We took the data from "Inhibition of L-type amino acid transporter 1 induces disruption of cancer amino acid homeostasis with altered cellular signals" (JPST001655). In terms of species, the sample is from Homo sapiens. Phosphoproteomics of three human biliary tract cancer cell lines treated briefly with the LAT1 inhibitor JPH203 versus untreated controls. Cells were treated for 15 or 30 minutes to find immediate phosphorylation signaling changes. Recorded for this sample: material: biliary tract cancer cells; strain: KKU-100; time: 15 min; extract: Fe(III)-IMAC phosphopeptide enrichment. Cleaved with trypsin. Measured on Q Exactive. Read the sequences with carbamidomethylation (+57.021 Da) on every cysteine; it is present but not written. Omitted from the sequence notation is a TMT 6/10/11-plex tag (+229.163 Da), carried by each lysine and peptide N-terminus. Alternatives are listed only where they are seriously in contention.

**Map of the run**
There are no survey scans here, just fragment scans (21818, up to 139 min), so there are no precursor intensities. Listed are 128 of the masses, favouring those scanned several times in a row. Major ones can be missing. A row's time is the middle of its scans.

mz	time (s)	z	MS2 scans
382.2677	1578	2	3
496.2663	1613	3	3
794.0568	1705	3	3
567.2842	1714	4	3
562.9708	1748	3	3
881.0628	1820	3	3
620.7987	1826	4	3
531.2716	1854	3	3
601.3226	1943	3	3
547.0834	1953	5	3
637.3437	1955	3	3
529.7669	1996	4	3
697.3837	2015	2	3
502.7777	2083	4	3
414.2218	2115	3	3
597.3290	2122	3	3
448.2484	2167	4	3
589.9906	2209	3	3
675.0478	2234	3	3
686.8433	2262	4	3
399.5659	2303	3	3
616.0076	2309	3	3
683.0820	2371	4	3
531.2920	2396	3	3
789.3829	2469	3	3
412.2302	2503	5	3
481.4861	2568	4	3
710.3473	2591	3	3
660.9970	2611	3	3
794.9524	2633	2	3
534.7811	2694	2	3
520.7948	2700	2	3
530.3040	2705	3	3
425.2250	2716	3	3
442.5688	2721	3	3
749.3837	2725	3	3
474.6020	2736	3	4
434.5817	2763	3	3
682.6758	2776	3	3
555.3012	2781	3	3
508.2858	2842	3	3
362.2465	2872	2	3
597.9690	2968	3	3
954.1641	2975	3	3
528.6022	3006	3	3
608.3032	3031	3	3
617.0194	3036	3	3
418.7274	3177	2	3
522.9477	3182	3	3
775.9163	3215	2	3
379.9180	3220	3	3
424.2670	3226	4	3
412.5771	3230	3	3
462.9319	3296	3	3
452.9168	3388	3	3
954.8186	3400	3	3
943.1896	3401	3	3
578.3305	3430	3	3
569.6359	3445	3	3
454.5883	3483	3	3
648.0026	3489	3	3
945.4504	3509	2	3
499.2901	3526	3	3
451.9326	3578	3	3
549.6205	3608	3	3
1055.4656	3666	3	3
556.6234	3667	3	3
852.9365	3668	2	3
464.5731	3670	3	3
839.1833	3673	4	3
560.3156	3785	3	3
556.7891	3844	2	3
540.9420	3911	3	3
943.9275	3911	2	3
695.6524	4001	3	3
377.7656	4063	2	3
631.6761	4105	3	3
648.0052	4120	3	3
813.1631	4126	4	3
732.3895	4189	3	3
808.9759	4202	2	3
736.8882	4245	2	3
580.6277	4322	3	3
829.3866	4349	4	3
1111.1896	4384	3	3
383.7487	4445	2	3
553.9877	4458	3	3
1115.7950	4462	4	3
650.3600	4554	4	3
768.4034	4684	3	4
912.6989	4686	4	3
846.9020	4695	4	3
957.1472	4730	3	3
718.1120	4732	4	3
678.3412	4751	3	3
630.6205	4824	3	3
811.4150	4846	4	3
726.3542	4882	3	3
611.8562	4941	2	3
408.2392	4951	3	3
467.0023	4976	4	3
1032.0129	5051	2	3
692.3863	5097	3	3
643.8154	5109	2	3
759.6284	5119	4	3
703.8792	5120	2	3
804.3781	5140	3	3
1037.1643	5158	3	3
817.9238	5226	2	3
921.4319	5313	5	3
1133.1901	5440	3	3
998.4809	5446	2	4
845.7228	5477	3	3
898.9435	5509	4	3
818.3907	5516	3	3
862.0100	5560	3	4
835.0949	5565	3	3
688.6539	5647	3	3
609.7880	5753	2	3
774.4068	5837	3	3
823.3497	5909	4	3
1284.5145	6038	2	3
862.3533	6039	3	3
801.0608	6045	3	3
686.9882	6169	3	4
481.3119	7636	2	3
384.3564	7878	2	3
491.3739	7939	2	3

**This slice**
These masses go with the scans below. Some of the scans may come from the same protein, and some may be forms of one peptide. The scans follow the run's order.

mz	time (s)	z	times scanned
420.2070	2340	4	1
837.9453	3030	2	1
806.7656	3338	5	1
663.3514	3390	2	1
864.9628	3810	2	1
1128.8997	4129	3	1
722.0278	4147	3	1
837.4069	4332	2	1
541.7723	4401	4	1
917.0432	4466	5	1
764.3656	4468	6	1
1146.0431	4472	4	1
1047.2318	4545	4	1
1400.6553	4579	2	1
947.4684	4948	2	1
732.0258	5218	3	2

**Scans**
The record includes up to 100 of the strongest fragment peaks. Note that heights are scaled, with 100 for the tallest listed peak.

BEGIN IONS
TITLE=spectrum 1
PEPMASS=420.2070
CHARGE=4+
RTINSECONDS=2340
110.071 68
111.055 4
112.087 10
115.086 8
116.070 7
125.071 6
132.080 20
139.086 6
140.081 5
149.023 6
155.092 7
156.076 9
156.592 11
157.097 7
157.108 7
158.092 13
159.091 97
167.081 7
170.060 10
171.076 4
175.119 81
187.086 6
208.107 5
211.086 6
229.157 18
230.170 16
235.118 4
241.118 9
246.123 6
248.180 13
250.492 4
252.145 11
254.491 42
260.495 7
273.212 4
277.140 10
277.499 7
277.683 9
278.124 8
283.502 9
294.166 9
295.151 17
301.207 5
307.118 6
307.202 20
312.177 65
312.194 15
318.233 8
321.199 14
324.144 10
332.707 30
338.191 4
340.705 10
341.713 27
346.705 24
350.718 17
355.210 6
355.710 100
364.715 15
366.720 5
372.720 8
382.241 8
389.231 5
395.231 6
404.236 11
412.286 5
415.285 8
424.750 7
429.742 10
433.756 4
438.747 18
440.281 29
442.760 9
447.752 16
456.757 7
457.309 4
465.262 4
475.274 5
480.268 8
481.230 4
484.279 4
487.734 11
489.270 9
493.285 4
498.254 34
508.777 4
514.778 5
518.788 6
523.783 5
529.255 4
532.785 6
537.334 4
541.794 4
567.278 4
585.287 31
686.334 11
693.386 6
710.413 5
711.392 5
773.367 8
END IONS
Call: ARPSS(+79.97)PSTSWHR
Confidence: 0.60
Competing matches: ARPS(+79.97)SPSTSWHR, 0.35
The peaks do not settle the modification site.
Fragments explained for the leading candidate: 110.071 is immonium H | 112.087 is immonium R-NH3 | 156.592 is y2++ | 157.108 is y1-H2O | 158.092 is y1-NH3 | 159.091 is immonium W | 175.119 is y1 | 229.157 is b2++ | 230.170 is whole tag | 241.118 is y3-NH3++ | 273.212 is a1 | 277.683 is b3++ | 294.166 is y2-H2O | 295.151 is y2-NH3 | 301.207 is b1 | 312.177 is y2 | 312.194 is b4-H2O++ | 321.199 is b4++ | 324.144 is internal-WH | 355.710 is b5-H3PO4++ | 404.236 is b6-H3PO4++ | 440.281 is b2-NH3 | 447.752 is b7-H3PO4++ | 457.309 is b2 | 481.230 is y3-NH3 | 487.734 is b7-H2O++ | 498.254 is y3 | 537.334 is b3-NH3 | 541.794 is b9-H3PO4++ | 567.278 is y4-H2O | 585.287 is y4 | 686.334 is y5 | 710.413 is b5-H3PO4 | 773.367 is y6

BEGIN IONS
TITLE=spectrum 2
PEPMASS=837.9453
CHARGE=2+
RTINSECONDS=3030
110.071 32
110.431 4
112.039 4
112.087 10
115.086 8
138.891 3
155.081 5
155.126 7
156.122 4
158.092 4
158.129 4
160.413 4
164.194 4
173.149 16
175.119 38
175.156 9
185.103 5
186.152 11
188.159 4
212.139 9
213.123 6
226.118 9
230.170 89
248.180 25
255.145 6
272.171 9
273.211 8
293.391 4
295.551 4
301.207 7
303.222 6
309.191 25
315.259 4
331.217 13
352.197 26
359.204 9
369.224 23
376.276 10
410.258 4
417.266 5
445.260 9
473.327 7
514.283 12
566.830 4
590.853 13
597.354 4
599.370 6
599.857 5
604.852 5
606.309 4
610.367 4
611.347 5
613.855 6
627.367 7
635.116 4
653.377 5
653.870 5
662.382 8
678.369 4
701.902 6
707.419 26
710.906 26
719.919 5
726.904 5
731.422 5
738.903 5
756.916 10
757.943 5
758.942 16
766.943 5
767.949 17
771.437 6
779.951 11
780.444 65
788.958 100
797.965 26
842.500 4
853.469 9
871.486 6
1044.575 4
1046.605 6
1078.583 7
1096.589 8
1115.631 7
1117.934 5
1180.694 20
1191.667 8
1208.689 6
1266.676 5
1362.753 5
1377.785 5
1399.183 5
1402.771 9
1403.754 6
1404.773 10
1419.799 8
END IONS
Call: TNS(+79.97)LSRPGALPPR
Confidence: 0.95
Peaks accounted for: 112.087 is immonium R-NH3 | 158.092 is y1-NH3 | 175.119 is y1 | 226.118 is internal-PGA | 230.170 is whole tag | 255.145 is y2-NH3 | 272.171 is y2 | 303.222 is a1 | 331.217 is b1 | 352.197 is y3-NH3 | 369.224 is y3 | 417.266 is a2 | 445.260 is b2 | 514.283 is b3-H3PO4 | 566.830 is y11-H3PO4++ | 604.852 is b10-H3PO4++ | 610.367 is y6 | 627.367 is b4-H3PO4 | 653.377 is b11-H3PO4++ | 701.902 is b12-H3PO4++ | 707.419 is y7 | 788.958 is precursor-H3PO4++ | 1046.605 is y10-NH3 | 1208.689 is b10-H3PO4

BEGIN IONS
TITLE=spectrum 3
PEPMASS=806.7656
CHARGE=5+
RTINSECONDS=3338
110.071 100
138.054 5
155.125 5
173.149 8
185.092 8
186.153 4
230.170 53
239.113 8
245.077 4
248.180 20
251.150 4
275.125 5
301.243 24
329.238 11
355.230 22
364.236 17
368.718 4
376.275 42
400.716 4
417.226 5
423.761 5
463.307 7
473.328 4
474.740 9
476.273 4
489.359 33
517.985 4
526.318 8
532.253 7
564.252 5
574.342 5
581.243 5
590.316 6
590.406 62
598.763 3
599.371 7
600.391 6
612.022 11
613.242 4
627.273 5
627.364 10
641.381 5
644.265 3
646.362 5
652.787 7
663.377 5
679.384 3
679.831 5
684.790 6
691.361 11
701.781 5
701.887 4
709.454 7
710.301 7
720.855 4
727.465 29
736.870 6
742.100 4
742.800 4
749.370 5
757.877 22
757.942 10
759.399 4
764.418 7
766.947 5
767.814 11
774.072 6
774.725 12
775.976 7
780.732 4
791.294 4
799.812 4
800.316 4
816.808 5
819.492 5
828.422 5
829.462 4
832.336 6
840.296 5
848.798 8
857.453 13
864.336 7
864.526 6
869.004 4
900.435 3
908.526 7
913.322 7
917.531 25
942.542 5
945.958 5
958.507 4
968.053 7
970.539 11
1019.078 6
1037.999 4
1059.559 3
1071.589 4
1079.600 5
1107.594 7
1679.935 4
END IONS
Call: VM(+15.99)NTHS(+79.97)DDS(+79.97)GDDDEATTPADKSELHHTLK
Confidence: 0.98
Peaks accounted for: 110.071 is immonium H | 230.170 is whole tag | 239.113 is internal-TH | 245.077 is internal-DE | 251.150 is internal-LH | 275.125 is internal-HH | 301.243 is a1 | 329.238 is b1 | 355.230 is y4-H2O++ | 364.236 is y4++ | 376.275 is y1 | 423.761 is y5-H2O++ | 476.273 is b2 | 489.359 is y2 | 526.318 is b3-CH4SO | 564.252 is b8-H3PO4++ | 574.342 is internal-KSE | 590.316 is b3 | 590.406 is y3 | 612.022 is y12+++ | 613.242 is b8++ | 627.364 is b4-CH4SO | 641.381 is internal-PADK | 679.384 is y14+++ | 691.361 is b4 | 709.454 is y4-H2O | 727.465 is y4 | 764.418 is b5-CH4SO | 775.976 is y9++ | 791.294 is b12-H3PO4++ | 828.422 is b5 | 848.798 is b13-H3PO4++ | 857.453 is internal-PADKSE | 864.526 is y5 | 869.004 is y11++ | 908.526 is y12-H2O++ | 913.322 is b14-H3PO4++ | 917.531 is y12++ | 968.053 is y13++

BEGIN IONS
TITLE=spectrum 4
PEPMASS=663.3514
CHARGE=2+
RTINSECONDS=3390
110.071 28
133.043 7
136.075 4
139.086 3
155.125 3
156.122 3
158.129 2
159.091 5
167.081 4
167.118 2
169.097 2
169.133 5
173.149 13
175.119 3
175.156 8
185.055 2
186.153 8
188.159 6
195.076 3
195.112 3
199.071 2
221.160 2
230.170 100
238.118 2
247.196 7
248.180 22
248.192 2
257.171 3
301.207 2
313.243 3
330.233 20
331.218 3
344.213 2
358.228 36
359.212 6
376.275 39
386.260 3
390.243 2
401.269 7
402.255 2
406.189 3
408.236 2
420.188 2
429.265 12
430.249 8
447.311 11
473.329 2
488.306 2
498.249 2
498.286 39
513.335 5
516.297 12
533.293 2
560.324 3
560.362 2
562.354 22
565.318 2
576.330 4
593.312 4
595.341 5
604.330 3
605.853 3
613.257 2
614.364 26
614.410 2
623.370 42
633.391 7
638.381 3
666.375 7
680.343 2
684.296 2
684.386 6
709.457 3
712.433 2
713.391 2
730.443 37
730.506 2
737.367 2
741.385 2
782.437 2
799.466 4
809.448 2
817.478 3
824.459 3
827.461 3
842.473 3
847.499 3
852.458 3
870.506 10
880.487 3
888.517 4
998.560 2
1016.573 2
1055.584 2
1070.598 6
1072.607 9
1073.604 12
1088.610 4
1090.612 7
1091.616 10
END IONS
Call: QAS(+79.97)PAWK
Confidence: 0.99
Peaks accounted for: 159.091 is immonium W | 230.170 is whole tag | 330.233 is a1 | 358.228 is b1 | 376.275 is y1 | 401.269 is a2 | 429.265 is b2 | 498.286 is b3-H3PO4 | 562.354 is y2 | 595.341 is b4-H3PO4 | 614.364 is precursor-H3PO4++ | 633.391 is y3 | 666.375 is b5-H3PO4 | 712.433 is y4-H2O | 730.443 is y4 | 799.466 is y5-H3PO4 | 852.458 is b6-H3PO4 | 870.506 is y6-H3PO4

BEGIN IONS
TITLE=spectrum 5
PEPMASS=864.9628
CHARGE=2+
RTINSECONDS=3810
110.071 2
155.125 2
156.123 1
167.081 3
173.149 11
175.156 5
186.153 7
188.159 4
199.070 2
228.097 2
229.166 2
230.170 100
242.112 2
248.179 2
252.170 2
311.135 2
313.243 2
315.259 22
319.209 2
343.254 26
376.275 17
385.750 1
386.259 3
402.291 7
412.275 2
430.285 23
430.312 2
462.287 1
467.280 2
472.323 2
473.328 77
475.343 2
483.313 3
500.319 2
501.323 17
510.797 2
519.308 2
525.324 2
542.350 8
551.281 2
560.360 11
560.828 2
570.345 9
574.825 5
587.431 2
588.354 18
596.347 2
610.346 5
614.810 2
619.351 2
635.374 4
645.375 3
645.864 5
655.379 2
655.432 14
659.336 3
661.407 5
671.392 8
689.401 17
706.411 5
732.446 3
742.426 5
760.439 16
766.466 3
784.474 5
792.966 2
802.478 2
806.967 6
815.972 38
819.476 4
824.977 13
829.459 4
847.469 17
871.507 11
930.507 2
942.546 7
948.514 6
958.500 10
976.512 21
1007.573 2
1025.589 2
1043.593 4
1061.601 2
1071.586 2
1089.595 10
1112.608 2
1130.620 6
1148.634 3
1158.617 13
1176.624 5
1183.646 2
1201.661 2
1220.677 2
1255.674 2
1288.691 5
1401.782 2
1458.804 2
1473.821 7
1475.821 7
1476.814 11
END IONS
Call: LSASTASELS(+79.97)PK
Confidence: 0.99
Peaks accounted for: 230.170 is whole tag | 315.259 is a1 | 343.254 is b1 | 376.275 is y1 | 402.291 is a2 | 412.275 is b2-H2O | 430.285 is b2 | 473.328 is y2 | 483.313 is b3-H2O | 501.323 is b3 | 542.350 is y3-H3PO4 | 560.360 is a4 | 570.345 is b4-H2O | 588.354 is b4 | 614.810 is y9++ | 655.432 is y4-H3PO4 | 661.407 is a5 | 671.392 is b5-H2O | 689.401 is b5 | 732.446 is a6 | 742.426 is b6-H2O | 760.439 is b6 | 784.474 is y5-H3PO4 | 815.972 is precursor-H3PO4++ | 819.476 is a7 | 829.459 is b7-H2O | 847.469 is b7 | 871.507 is y6-H3PO4 | 942.546 is y7-H3PO4 | 948.514 is a8 | 958.500 is b8-H2O | 976.512 is b8 | 1043.593 is y8-H3PO4 | 1061.601 is a9 | 1071.586 is b9-H2O | 1089.595 is b9 | 1130.620 is y9-H3PO4 | 1158.617 is b10-H3PO4 | 1201.661 is y10-H3PO4 | 1255.674 is b11-H3PO4 | 1288.691 is y11-H3PO4

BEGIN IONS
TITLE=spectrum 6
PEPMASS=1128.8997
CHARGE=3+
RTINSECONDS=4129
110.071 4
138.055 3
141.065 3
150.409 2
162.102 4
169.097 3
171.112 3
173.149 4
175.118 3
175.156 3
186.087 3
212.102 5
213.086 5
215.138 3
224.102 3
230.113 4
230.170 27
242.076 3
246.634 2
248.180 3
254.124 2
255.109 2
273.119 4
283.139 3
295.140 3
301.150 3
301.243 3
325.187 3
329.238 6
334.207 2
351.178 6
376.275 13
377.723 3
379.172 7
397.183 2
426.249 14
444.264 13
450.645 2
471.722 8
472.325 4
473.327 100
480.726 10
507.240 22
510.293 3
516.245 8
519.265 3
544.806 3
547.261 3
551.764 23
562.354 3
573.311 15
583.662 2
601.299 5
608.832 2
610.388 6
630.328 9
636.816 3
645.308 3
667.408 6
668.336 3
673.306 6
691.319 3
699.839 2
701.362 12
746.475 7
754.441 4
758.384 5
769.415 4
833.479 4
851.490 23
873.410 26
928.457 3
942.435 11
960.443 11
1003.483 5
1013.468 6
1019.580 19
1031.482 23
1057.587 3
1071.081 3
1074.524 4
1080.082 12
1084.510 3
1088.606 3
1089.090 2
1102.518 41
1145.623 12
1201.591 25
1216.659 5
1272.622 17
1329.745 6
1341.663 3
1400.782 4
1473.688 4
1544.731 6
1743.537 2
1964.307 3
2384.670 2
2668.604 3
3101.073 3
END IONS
Call: VDEGAGDSAAVASGGAQTLALAGS(+79.97)PAPSGHPK
Confidence: 0.99
Peaks accounted for: 110.071 is immonium H | 169.097 is internal-PA | 171.112 is internal-AV | 186.087 is internal-GAG | 212.102 is internal-QT-H2O | 215.138 is internal-TL | 230.113 is internal-QT | 230.170 is whole tag | 273.119 is internal-ASGG | 283.139 is internal-AQT-H2O | 301.150 is internal-AQT | 301.243 is a1 | 329.238 is b1 | 334.207 is y4++ | 376.275 is y1 | 377.723 is y5++ | 379.172 is internal-PSGH | 426.249 is y6++ | 444.264 is b2 | 473.327 is y2 | 510.293 is y8++ | 544.806 is y9-H3PO4++ | 547.261 is internal-PAPSGH | 573.311 is b3 | 608.832 is y11-H3PO4++ | 610.388 is y3 | 630.328 is b4 | 667.408 is y4 | 701.362 is b5 | 754.441 is y5 | 758.384 is b6 | 833.479 is y6-H2O | 851.490 is y6 | 873.410 is b7 | 942.435 is b8-H2O | 960.443 is b8 | 1003.483 is a9 | 1013.468 is b9-H2O | 1019.580 is y8 | 1031.482 is b9 | 1074.524 is a10 | 1084.510 is b10-H2O | 1088.606 is y9-H3PO4 | 1102.518 is b10 | 1145.623 is y10-H3PO4 | 1201.591 is b11 | 1216.659 is y11-H3PO4 | 1272.622 is b12 | 1329.745 is y12-H3PO4 | 1400.782 is y13-H3PO4 | 1473.688 is b15 | 1544.731 is b16

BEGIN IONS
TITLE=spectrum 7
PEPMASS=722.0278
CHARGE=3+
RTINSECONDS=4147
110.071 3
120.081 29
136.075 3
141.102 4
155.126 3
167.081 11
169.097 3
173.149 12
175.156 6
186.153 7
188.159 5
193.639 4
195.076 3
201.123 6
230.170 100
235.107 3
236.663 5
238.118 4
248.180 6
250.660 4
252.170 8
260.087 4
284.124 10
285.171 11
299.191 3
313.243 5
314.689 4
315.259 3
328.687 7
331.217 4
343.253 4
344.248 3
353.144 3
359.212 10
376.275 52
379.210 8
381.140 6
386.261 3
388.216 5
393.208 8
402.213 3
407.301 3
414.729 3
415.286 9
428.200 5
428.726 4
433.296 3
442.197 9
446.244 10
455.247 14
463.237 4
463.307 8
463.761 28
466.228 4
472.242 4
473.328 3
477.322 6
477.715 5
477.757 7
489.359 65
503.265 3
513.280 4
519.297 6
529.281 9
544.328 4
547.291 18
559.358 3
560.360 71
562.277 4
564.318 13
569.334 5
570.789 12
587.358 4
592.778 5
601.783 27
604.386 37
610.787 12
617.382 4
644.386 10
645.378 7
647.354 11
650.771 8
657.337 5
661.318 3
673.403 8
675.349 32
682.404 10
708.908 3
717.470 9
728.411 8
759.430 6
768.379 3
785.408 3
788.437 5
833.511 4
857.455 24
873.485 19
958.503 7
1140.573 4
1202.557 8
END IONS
Call: RNS(+79.97)SEASSGDFLDLK
Confidence: 0.90
Competing matches: RNSS(+79.97)EASSGDFLDLK, 0.05
The peaks do not settle the modification site.
Fragments explained for the leading candidate: 120.081 is immonium F | 193.639 is b1++ | 230.170 is whole tag | 250.660 is b2++ | 260.087 is internal-SGD | 285.171 is b3-H3PO4++ | 328.687 is b4-H3PO4++ | 376.275 is y1 | 393.208 is b5-H3PO4++ | 428.726 is b6-H3PO4++ | 442.197 is b5++ | 472.242 is b7-H3PO4++ | 477.715 is b6++ | 489.359 is y2 | 569.334 is b3-H3PO4 | 587.358 is y3-NH3 | 601.783 is b10-H3PO4++ | 604.386 is y3 | 650.771 is b10++ | 717.470 is y4 | 785.408 is b5-H3PO4 | 1202.557 is b10-H3PO4

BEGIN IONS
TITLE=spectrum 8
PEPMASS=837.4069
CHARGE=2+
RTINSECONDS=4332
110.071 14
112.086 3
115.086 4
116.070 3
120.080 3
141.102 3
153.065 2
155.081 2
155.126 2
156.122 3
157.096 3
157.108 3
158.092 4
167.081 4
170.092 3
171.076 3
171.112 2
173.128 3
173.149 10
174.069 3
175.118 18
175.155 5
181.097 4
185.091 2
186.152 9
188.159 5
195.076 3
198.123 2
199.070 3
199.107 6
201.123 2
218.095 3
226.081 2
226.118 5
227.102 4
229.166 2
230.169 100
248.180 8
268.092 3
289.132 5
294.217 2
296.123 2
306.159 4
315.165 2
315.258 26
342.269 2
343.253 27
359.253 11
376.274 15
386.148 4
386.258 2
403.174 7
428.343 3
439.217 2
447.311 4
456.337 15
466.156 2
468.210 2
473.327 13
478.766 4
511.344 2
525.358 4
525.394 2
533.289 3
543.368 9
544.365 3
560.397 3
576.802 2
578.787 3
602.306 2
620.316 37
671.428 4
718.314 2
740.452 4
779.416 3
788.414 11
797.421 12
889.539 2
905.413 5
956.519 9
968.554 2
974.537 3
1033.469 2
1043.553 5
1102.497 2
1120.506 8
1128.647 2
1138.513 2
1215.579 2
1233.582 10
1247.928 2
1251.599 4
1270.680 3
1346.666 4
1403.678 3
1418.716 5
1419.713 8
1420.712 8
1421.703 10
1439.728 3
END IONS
Call: ILSQS(+79.97)TDSLNMR
Confidence: 0.80
Competing matches: ILSQST(+79.97)DSLNMR, 0.15
The peaks do not settle the modification site.
Fragments explained for the leading candidate: 112.086 is immonium R-NH3 | 157.108 is y1-H2O | 158.092 is y1-NH3 | 175.118 is y1 | 230.169 is whole tag | 289.132 is y2-NH3 | 306.159 is y2 | 315.165 is internal-SLN | 315.258 is a1 | 343.253 is b1 | 403.174 is y3-NH3 | 428.343 is a2 | 456.337 is b2 | 525.358 is b3-H2O | 533.289 is y4 | 543.368 is b3 | 602.306 is y5-H2O | 620.316 is y5 | 671.428 is b4 | 718.314 is y6-NH3 | 740.452 is b5-H3PO4 | 788.414 is precursor-H3PO4++ | 905.413 is y8-H3PO4 | 956.519 is b7-H3PO4 | 1033.469 is y9-H3PO4 | 1043.553 is b8-H3PO4 | 1120.506 is y10-H3PO4 | 1233.582 is y11-H3PO4 | 1270.680 is b10-H3PO4

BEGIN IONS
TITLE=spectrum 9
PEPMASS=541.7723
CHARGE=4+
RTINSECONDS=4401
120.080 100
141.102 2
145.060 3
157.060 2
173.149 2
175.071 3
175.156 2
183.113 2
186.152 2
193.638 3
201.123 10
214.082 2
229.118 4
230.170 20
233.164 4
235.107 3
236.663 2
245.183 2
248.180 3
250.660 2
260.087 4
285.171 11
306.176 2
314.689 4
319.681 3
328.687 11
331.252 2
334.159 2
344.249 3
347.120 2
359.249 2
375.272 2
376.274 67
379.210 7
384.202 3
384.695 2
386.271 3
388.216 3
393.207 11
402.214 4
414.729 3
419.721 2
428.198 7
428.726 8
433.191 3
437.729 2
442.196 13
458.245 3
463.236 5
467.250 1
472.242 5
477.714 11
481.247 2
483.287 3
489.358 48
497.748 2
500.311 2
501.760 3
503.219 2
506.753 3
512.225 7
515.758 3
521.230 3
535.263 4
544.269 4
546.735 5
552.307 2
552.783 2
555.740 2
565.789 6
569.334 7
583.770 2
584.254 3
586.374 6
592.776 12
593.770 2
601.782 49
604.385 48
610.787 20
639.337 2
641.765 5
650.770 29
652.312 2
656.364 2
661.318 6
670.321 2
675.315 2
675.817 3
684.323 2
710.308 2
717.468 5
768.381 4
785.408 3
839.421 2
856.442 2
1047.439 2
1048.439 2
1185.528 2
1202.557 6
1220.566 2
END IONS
Same neutral mass as scan 7, at another charge, but 4 min later. Recurring here: scan 7's b2++, b5++, b6++, b10++, y1, y2, y3 and y4.
Call: RNS(+79.97)SEASSGDFLDLK
Confidence: 0.98
Peaks accounted for: 120.080 is immonium F | 145.060 is internal-SG | 157.060 is internal-SS-H2O | 175.071 is internal-SS | 193.638 is b1++ | 201.123 is internal-LD-CO | 229.118 is internal-LD | 230.170 is whole tag | 245.183 is y2++ | 250.660 is b2++ | 260.087 is internal-SGD | 285.171 is b3-H3PO4++ | 328.687 is b4-H3PO4++ | 334.159 is b3++ | 347.120 is internal-SSGD | 359.249 is y1-NH3 | 376.274 is y1 | 386.271 is b1 | 393.207 is b5-H3PO4++ | 428.726 is b6-H3PO4++ | 433.191 is b5-H2O++ | 442.196 is b5++ | 472.242 is b7-H3PO4++ | 477.714 is b6++ | 483.287 is b2-NH3 | 489.358 is y2 | 500.311 is b2 | 512.225 is b7-H2O++ | 515.758 is b8-H3PO4++ | 521.230 is b7++ | 544.269 is b9-H3PO4++ | 555.740 is b8-H2O++ | 569.334 is b3-H3PO4 | 584.254 is b9-H2O++ | 586.374 is y3-H2O | 601.782 is b10-H3PO4++ | 604.385 is y3 | 641.765 is b10-H2O++ | 650.770 is b10++ | 656.364 is b4-H3PO4 | 675.315 is b11-H3PO4++ | 675.817 is b11-H3PO4++ isotope | 717.468 is y4 | 785.408 is b5-H3PO4 | 856.442 is b6-H3PO4 | 1202.557 is b10-H3PO4

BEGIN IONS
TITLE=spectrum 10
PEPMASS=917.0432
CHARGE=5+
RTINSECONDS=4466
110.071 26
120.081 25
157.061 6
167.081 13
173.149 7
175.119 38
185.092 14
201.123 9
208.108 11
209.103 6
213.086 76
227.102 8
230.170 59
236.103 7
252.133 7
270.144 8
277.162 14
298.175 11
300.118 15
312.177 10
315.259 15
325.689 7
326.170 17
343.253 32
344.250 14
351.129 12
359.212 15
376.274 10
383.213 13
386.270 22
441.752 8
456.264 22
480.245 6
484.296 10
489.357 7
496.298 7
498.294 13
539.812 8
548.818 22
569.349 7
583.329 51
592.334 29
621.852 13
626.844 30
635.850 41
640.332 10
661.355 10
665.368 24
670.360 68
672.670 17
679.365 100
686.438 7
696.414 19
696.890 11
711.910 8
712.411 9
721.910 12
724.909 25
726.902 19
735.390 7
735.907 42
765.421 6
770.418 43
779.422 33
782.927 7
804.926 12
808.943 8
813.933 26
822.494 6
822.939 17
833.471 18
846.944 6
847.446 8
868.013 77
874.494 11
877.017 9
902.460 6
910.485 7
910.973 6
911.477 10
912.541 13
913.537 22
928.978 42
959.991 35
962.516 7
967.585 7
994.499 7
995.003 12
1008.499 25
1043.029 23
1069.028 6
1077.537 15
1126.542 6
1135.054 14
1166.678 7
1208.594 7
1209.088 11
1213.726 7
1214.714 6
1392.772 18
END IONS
Call: RPPSQSLTSSSLSSPDIFDS(+79.97)PS(+79.97)PEEDKEEHISLAHR
Confidence: 0.90
Peaks accounted for: 110.071 is immonium H | 120.081 is immonium F | 167.081 is internal-PS-H2O | 175.119 is y1 | 185.092 is internal-PS | 201.123 is internal-SL | 209.103 is internal-AH | 213.086 is internal-PD | 227.102 is internal-PE | 230.170 is whole tag | 300.118 is internal-SPD | 312.177 is y2 | 326.170 is internal-PDI | 383.213 is y3 | 386.270 is b1 | 441.752 is b6++ | 496.298 is y4 | 498.294 is b7++ | 539.812 is b8-H2O++ | 548.818 is b8++ | 583.329 is y5 | 592.334 is b9++ | 626.844 is b10-H2O++ | 635.850 is b10++ | 640.332 is y14+++ | 670.360 is b11-H2O++ | 679.365 is b11++ | 696.414 is y6 | 724.909 is y10++ | 726.902 is b12-H2O++ | 735.907 is b12++ | 770.418 is b13-H2O++ | 779.422 is b13++ | 813.933 is b14-H2O++ | 822.939 is b14++ | 833.471 is y7 | 846.944 is y12++ | 847.446 is y12++ isotope | 902.460 is y13-H2O++ | 928.978 is b16++ | 959.991 is y14++ | 962.516 is y8 | 994.499 is y15-H3PO4++ | 995.003 is y15-H3PO4++ isotope | 1043.029 is y16-H3PO4++

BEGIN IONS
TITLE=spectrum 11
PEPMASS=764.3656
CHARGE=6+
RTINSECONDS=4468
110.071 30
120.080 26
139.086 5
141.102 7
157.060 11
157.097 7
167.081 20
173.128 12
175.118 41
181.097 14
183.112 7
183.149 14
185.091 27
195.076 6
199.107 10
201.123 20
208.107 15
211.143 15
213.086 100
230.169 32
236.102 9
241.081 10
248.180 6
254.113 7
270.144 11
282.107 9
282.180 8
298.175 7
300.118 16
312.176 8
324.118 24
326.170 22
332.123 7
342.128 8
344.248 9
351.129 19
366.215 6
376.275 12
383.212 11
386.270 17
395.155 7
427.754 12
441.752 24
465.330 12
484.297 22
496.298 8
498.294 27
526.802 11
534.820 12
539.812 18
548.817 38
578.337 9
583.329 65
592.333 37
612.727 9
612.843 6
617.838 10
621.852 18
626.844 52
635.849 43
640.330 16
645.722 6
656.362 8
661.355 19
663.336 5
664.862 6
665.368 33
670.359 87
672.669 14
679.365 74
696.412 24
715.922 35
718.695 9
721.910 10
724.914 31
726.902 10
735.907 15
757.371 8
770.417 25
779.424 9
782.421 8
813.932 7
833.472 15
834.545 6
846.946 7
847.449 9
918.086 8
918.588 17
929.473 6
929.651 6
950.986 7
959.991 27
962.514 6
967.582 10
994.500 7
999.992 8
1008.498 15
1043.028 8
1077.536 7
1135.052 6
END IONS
Call: RPPSQSLTSSSLSS(+79.97)PDIFDSPS(+79.97)PEEDKEEHISLAHR
Confidence: 0.30
Competing matches: RPPSQSLTSSSLSSPDIFDS(+79.97)PS(+79.97)PEEDKEEHISLAHR, 0.25; RPPSQSLTSS(+79.97)SLSSPDIFDSPS(+79.97)PEEDKEEHISLAHR, 0.10; RPPSQSLTSSS(+79.97)LSSPDIFDSPS(+79.97)PEEDKEEHISLAHR, 0.10
The peaks do not settle the modification site.
Fragments explained for the leading candidate: 110.071 is immonium H | 120.080 is immonium F | 157.097 is internal-PS-CO | 167.081 is internal-PS-H2O | 173.128 is internal-SL-CO | 175.118 is y1 | 183.112 is internal-SL-H2O | 185.091 is internal-PS | 201.123 is internal-SL | 213.086 is internal-PD | 230.169 is whole tag | 282.107 is internal-DSP-H2O | 282.180 is b3-NH3++ | 300.118 is internal-DSP | 312.176 is y2 | 326.170 is internal-PDI | 383.212 is y3 | 386.270 is b1 | 441.752 is b6++ | 496.298 is y4 | 498.294 is b7++ | 539.812 is b8-H2O++ | 548.817 is b8++ | 583.329 is y5 | 592.333 is b9++ | 626.844 is b10-H2O++ | 635.849 is b10++ | 640.330 is y14+++ | 670.359 is b11-H2O++ | 679.365 is b11++ | 696.412 is y6 | 724.914 is y10++ | 726.902 is b12-H2O++ | 735.907 is b12++ | 770.417 is b13-H2O++ | 779.424 is b13++ | 782.421 is y11++ | 813.932 is b14-H3PO4++ | 833.472 is y7 | 846.946 is y12++ | 847.449 is y12++ isotope | 950.986 is y14-H2O++ | 959.991 is y14++ | 962.514 is y8 | 994.500 is y15-H3PO4++ | 1043.028 is y16-H3PO4++

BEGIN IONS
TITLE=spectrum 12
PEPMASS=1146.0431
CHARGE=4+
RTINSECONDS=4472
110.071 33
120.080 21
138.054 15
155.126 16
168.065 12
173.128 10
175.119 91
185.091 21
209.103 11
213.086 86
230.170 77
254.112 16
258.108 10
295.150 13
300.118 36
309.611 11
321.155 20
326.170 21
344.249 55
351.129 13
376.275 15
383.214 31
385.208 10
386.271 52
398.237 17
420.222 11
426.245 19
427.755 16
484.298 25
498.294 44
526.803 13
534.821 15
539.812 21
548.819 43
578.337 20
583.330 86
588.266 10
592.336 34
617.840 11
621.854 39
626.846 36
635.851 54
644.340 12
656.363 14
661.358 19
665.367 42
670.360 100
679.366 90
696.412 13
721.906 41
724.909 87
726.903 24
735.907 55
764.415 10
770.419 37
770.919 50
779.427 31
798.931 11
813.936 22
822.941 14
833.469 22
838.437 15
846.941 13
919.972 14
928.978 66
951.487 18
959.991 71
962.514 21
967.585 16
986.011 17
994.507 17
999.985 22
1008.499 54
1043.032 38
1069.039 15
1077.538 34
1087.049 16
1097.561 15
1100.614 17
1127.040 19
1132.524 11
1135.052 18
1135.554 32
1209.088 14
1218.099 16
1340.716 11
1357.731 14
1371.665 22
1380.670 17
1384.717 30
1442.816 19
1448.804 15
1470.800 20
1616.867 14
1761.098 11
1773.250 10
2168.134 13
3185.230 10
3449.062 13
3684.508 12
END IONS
The same neutral mass as scan 10, in a different charge state and at about the same time. Shared peaks include that scan's y3, y5, y6, y7, y8, y10++, y12++ and y14++.
Call: RPPSQSLTSSSLSSPDIFDS(+79.97)PS(+79.97)PEEDKEEHISLAHR
Confidence: 0.95
Peaks accounted for: 110.071 is immonium H | 120.080 is immonium F | 175.119 is y1 | 185.091 is internal-PS | 209.103 is internal-AH | 213.086 is internal-PD | 230.170 is whole tag | 295.150 is y2-NH3 | 300.118 is internal-SPD | 326.170 is internal-PDI | 383.214 is y3 | 385.208 is internal-LSSP | 386.271 is b1 | 398.237 is b5++ | 498.294 is b7++ | 539.812 is b8-H2O++ | 548.819 is b8++ | 583.330 is y5 | 588.266 is internal-PDIFD | 592.336 is b9++ | 626.846 is b10-H2O++ | 635.851 is b10++ | 670.360 is b11-H2O++ | 679.366 is b11++ | 696.412 is y6 | 724.909 is y10++ | 726.903 is b12-H2O++ | 735.907 is b12++ | 770.419 is b13-H2O++ | 770.919 is b13-NH3++ | 779.427 is b13++ | 813.936 is b14-H2O++ | 822.941 is b14++ | 833.469 is y7 | 838.437 is y12-NH3++ | 846.941 is y12++ | 919.972 is b16-H2O++ | 928.978 is b16++ | 951.487 is y14-NH3++ | 959.991 is y14++ | 962.514 is y8 | 994.507 is y15-H3PO4++ | 1043.032 is y16-H3PO4++ | 1357.731 is b11 | 1442.816 is a12 | 1448.804 is y10 | 1470.800 is b12

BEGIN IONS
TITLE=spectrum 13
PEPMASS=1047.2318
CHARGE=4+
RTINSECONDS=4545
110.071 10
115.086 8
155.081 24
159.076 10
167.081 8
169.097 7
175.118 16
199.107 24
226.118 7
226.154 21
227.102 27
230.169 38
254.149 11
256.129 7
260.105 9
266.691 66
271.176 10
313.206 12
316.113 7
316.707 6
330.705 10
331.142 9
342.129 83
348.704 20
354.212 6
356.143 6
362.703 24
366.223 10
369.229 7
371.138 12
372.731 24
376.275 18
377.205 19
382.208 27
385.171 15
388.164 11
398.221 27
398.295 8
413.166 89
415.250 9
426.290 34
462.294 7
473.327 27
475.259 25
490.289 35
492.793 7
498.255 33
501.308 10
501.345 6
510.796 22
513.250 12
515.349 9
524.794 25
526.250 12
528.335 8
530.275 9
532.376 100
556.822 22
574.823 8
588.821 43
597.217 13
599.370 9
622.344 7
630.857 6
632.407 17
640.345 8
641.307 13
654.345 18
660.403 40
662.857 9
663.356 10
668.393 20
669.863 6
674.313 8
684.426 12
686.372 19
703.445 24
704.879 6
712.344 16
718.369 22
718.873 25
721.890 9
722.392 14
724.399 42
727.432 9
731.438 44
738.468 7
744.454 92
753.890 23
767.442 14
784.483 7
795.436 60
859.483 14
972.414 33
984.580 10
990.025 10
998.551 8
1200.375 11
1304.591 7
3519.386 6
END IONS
Call: M(+15.99)LPHAPGVQMQAIPEDAIPEES(+79.97)GDEDEDDPDKR
Confidence: 0.99
Peaks accounted for: 110.071 is immonium H | 175.118 is y1 | 226.118 is internal-APG | 230.169 is whole tag | 254.149 is internal-PGV | 266.691 is y2++ | 316.113 is internal-EDA | 331.142 is internal-MQA | 342.129 is internal-PED | 356.143 is internal-PEE | 362.703 is b4++ | 372.731 is y4++ | 377.205 is b1 | 382.208 is internal-PGVQ | 388.164 is internal-QMQ | 398.221 is b5++ | 413.166 is internal-PEDA | 426.290 is b2-CH4SO | 462.294 is a2 | 475.259 is b7++ | 490.289 is b2 | 513.250 is internal-PGVQM | 515.349 is y2-NH3 | 524.794 is b8++ | 526.250 is internal-PEDAI | 532.376 is y2 | 588.821 is b9++ | 641.307 is internal-PGVQMQ | 654.345 is b10++ | 660.403 is b4-CH4SO | 674.313 is y9++ | 718.369 is b11++ | 718.873 is b11++ isotope | 724.399 is b4 | 727.432 is y4-NH3 | 731.438 is b5-CH4SO | 744.454 is y4 | 753.890 is b12++ | 767.442 is a5 | 795.436 is b5 | 859.483 is y5 | 972.414 is y15-H3PO4++ | 984.580 is b8-CH4SO

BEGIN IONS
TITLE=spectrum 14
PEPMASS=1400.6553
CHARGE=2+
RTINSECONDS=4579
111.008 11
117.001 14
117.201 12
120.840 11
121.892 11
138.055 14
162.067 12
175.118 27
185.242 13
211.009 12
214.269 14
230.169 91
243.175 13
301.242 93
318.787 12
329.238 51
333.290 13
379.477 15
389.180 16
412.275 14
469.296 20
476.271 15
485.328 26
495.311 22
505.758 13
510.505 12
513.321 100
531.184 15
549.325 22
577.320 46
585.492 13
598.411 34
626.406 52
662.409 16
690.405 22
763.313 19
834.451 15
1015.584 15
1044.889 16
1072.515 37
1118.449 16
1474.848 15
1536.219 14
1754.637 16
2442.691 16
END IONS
Call: VM(+15.99)TIPYQPMPASS(+79.97)PVICAGGQDR
Confidence: 0.60
Competing matches: VM(+15.99)TIPY(+79.97)QPMPASSPVICAGGQDR, 0.25; VM(+15.99)TIPYQPMPAS(+79.97)SPVICAGGQDR, 0.05
The peaks do not settle the modification site.
Fragments explained for the leading candidate: 175.118 is y1 | 230.169 is whole tag | 301.242 is a1 | 329.238 is b1 | 389.180 is internal-PYQ | 412.275 is b2-CH4SO | 476.271 is b2 | 513.321 is b3-CH4SO | 549.325 is a3 | 577.320 is b3 | 626.406 is b4-CH4SO | 662.409 is a4 | 690.405 is b4 | 763.313 is y7 | 1072.515 is y10

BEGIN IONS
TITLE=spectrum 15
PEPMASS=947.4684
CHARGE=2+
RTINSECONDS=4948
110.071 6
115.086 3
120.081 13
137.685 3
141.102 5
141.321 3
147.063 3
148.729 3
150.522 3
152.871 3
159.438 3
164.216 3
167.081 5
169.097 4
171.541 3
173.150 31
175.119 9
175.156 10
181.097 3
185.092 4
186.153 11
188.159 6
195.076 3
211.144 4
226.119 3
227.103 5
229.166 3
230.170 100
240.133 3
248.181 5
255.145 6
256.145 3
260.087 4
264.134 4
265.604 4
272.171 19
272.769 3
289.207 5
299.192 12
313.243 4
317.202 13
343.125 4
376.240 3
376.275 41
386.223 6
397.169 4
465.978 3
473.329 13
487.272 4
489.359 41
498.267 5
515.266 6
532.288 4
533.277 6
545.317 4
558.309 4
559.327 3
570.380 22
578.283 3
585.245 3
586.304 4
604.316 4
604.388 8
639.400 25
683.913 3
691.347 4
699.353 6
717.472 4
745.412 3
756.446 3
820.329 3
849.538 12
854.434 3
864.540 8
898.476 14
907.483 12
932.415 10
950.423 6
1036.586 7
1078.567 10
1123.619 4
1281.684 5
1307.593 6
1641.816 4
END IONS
Against scan 9, this peptide measures about 270.14 Da lighter. The peaks in common include that scan's y1, y2, y3 and y4.
Call: SSEAS(+79.97)SGDFLDLK
Confidence: 0.55
Competing matches: SSEASS(+79.97)GDFLDLK, 0.30; S(+79.97)SEASSGDFLDLK, 0.05
The peaks do not settle the modification site.
Fragments explained for the leading candidate: 120.081 is immonium F | 230.170 is whole tag | 260.087 is internal-SGD | 289.207 is a1 | 317.202 is b1 | 376.240 is a2 | 376.275 is y1 | 386.223 is b2-H2O | 489.359 is y2 | 515.266 is b3-H2O | 533.277 is b3 | 586.304 is b4-H2O | 604.316 is b4 | 604.388 is y3 | 717.472 is y4 | 864.540 is y5 | 898.476 is precursor-H3PO4++ | 932.415 is b8-H3PO4 | 1036.586 is y7 | 1123.619 is y8 | 1307.593 is b11-H3PO4

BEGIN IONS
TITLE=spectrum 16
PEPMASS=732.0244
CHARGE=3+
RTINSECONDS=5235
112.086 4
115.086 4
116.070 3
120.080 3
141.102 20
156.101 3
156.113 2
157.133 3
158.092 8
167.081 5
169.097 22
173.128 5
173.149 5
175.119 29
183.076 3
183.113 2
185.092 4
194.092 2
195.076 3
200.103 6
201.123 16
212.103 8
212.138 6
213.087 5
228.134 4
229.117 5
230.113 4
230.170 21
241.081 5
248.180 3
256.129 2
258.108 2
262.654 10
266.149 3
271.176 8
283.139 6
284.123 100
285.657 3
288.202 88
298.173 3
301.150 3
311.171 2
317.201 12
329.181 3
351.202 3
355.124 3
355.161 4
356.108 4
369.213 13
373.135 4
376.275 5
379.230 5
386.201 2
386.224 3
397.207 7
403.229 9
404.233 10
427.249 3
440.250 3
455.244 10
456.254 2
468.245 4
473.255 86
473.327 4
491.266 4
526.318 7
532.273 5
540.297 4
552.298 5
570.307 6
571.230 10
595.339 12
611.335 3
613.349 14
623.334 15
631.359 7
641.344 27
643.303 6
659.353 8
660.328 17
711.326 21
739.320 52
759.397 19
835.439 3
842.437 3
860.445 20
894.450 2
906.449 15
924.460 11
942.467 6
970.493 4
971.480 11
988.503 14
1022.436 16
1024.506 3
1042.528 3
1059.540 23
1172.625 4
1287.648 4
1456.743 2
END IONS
Call: SSS(+79.97)PAPADIAQTVQEDLR
Confidence: 0.98
Peaks accounted for: 112.086 is immonium R-NH3 | 141.102 is internal-PA-CO | 158.092 is y1-NH3 | 169.097 is internal-PA | 173.128 is internal-TV-CO | 175.119 is y1 | 183.113 is internal-TV-H2O | 200.103 is internal-AQ | 201.123 is internal-TV | 212.103 is internal-QT-H2O | 228.134 is internal-VQ | 229.117 is internal-DI | 230.113 is internal-QT | 230.170 is whole tag | 258.108 is internal-QE | 266.149 is internal-PAP | 271.176 is y2-NH3 | 283.139 is internal-AQT-H2O | 284.123 is internal-PAD | 288.202 is y2 | 301.150 is internal-AQT | 311.171 is internal-QTV-H2O | 317.201 is b1 | 329.181 is internal-QTV | 355.124 is internal-QED-H2O | 355.161 is internal-APAD | 373.135 is internal-QED | 386.201 is y3-NH3 | 386.224 is b2-H2O | 397.207 is internal-PADI | 403.229 is y3 | 404.233 is b2 | 468.245 is internal-PADIA | 473.255 is b3-H3PO4 | 532.273 is y4 | 570.307 is b4-H3PO4 | 571.230 is b3 | 641.344 is b5-H3PO4 | 643.303 is y5-NH3 | 660.328 is y5 | 711.326 is a5 | 739.320 is b5 | 759.397 is y6 | 842.437 is y7-H2O | 860.445 is y7 | 924.460 is b8-H3PO4 | 970.493 is y8-H2O | 971.480 is y8-NH3 | 988.503 is y8 | 1022.436 is b8 | 1059.540 is y9 | 1172.625 is y10 | 1287.648 is y11

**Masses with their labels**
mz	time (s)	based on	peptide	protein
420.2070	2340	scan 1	ARPSS(+79.97)PSTSWHR (site uncertain)	MAP7D1
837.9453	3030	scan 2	TNS(+79.97)LSRPGALPPR	SH3KBP1
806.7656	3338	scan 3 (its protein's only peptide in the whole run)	VM(+15.99)NTHS(+79.97)DDS(+79.97)GDDDEATTPADKSELHHTLK	OSBP2 (rests on one peptide)
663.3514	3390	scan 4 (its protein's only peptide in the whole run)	QAS(+79.97)PAWK	MEA1 (rests on one peptide)
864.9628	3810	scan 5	LSASTASELS(+79.97)PK	MAP7D1
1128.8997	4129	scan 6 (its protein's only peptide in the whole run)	VDEGAGDSAAVASGGAQTLALAGS(+79.97)PAPSGHPK	OGFR (rests on one peptide)
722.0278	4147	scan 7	RNS(+79.97)SEASSGDFLDLK (site uncertain)	JPT1
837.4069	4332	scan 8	ILSQS(+79.97)TDSLNMR (site uncertain)	ARHGEF2
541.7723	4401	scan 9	RNS(+79.97)SEASSGDFLDLK	JPT1
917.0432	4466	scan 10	RPPSQSLTSSSLSSPDIFDS(+79.97)PS(+79.97)PEEDKEEHISLAHR	SH3KBP1
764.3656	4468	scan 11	RPPSQSLTSSSLSS(+79.97)PDIFDSPS(+79.97)PEEDKEEHISLAHR (only a guess)	SH3KBP1, if the peptide is right
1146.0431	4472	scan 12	RPPSQSLTSSSLSSPDIFDS(+79.97)PS(+79.97)PEEDKEEHISLAHR	SH3KBP1
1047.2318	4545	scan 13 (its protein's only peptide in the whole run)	M(+15.99)LPHAPGVQMQAIPEDAIPEES(+79.97)GDEDEDDPDKR	HDAC1 (rests on one peptide)
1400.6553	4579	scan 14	VM(+15.99)TIPYQPMPASS(+79.97)PVICAGGQDR (site uncertain)	PCBP1
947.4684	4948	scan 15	SSEAS(+79.97)SGDFLDLK (site uncertain)	JPT1
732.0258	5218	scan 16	SSS(+79.97)PAPADIAQTVQEDLR	G3BP1

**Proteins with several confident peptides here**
- Scans 1 and 5: 2 peptides of MAP7 domain-containing protein 1 (MAP7D1, Q3KQU3). These scans cover residues 451-462 and 465-476 of its 841 residues.
- Scans 2, 10 and 12: 2 peptides of SH3 domain-containing kinase-binding protein 1 (SH3KBP1, Q96B97). These scans cover residues 408-420 and 490-525 of its 665 residues. Scan 11 may belong here too.
- Scans 7, 9 and 15: 2 peptides of Jupiter microtubule associated homolog 1 (JPT1, Q9UK76). These scans cover residues 85-99 of its 154 residues.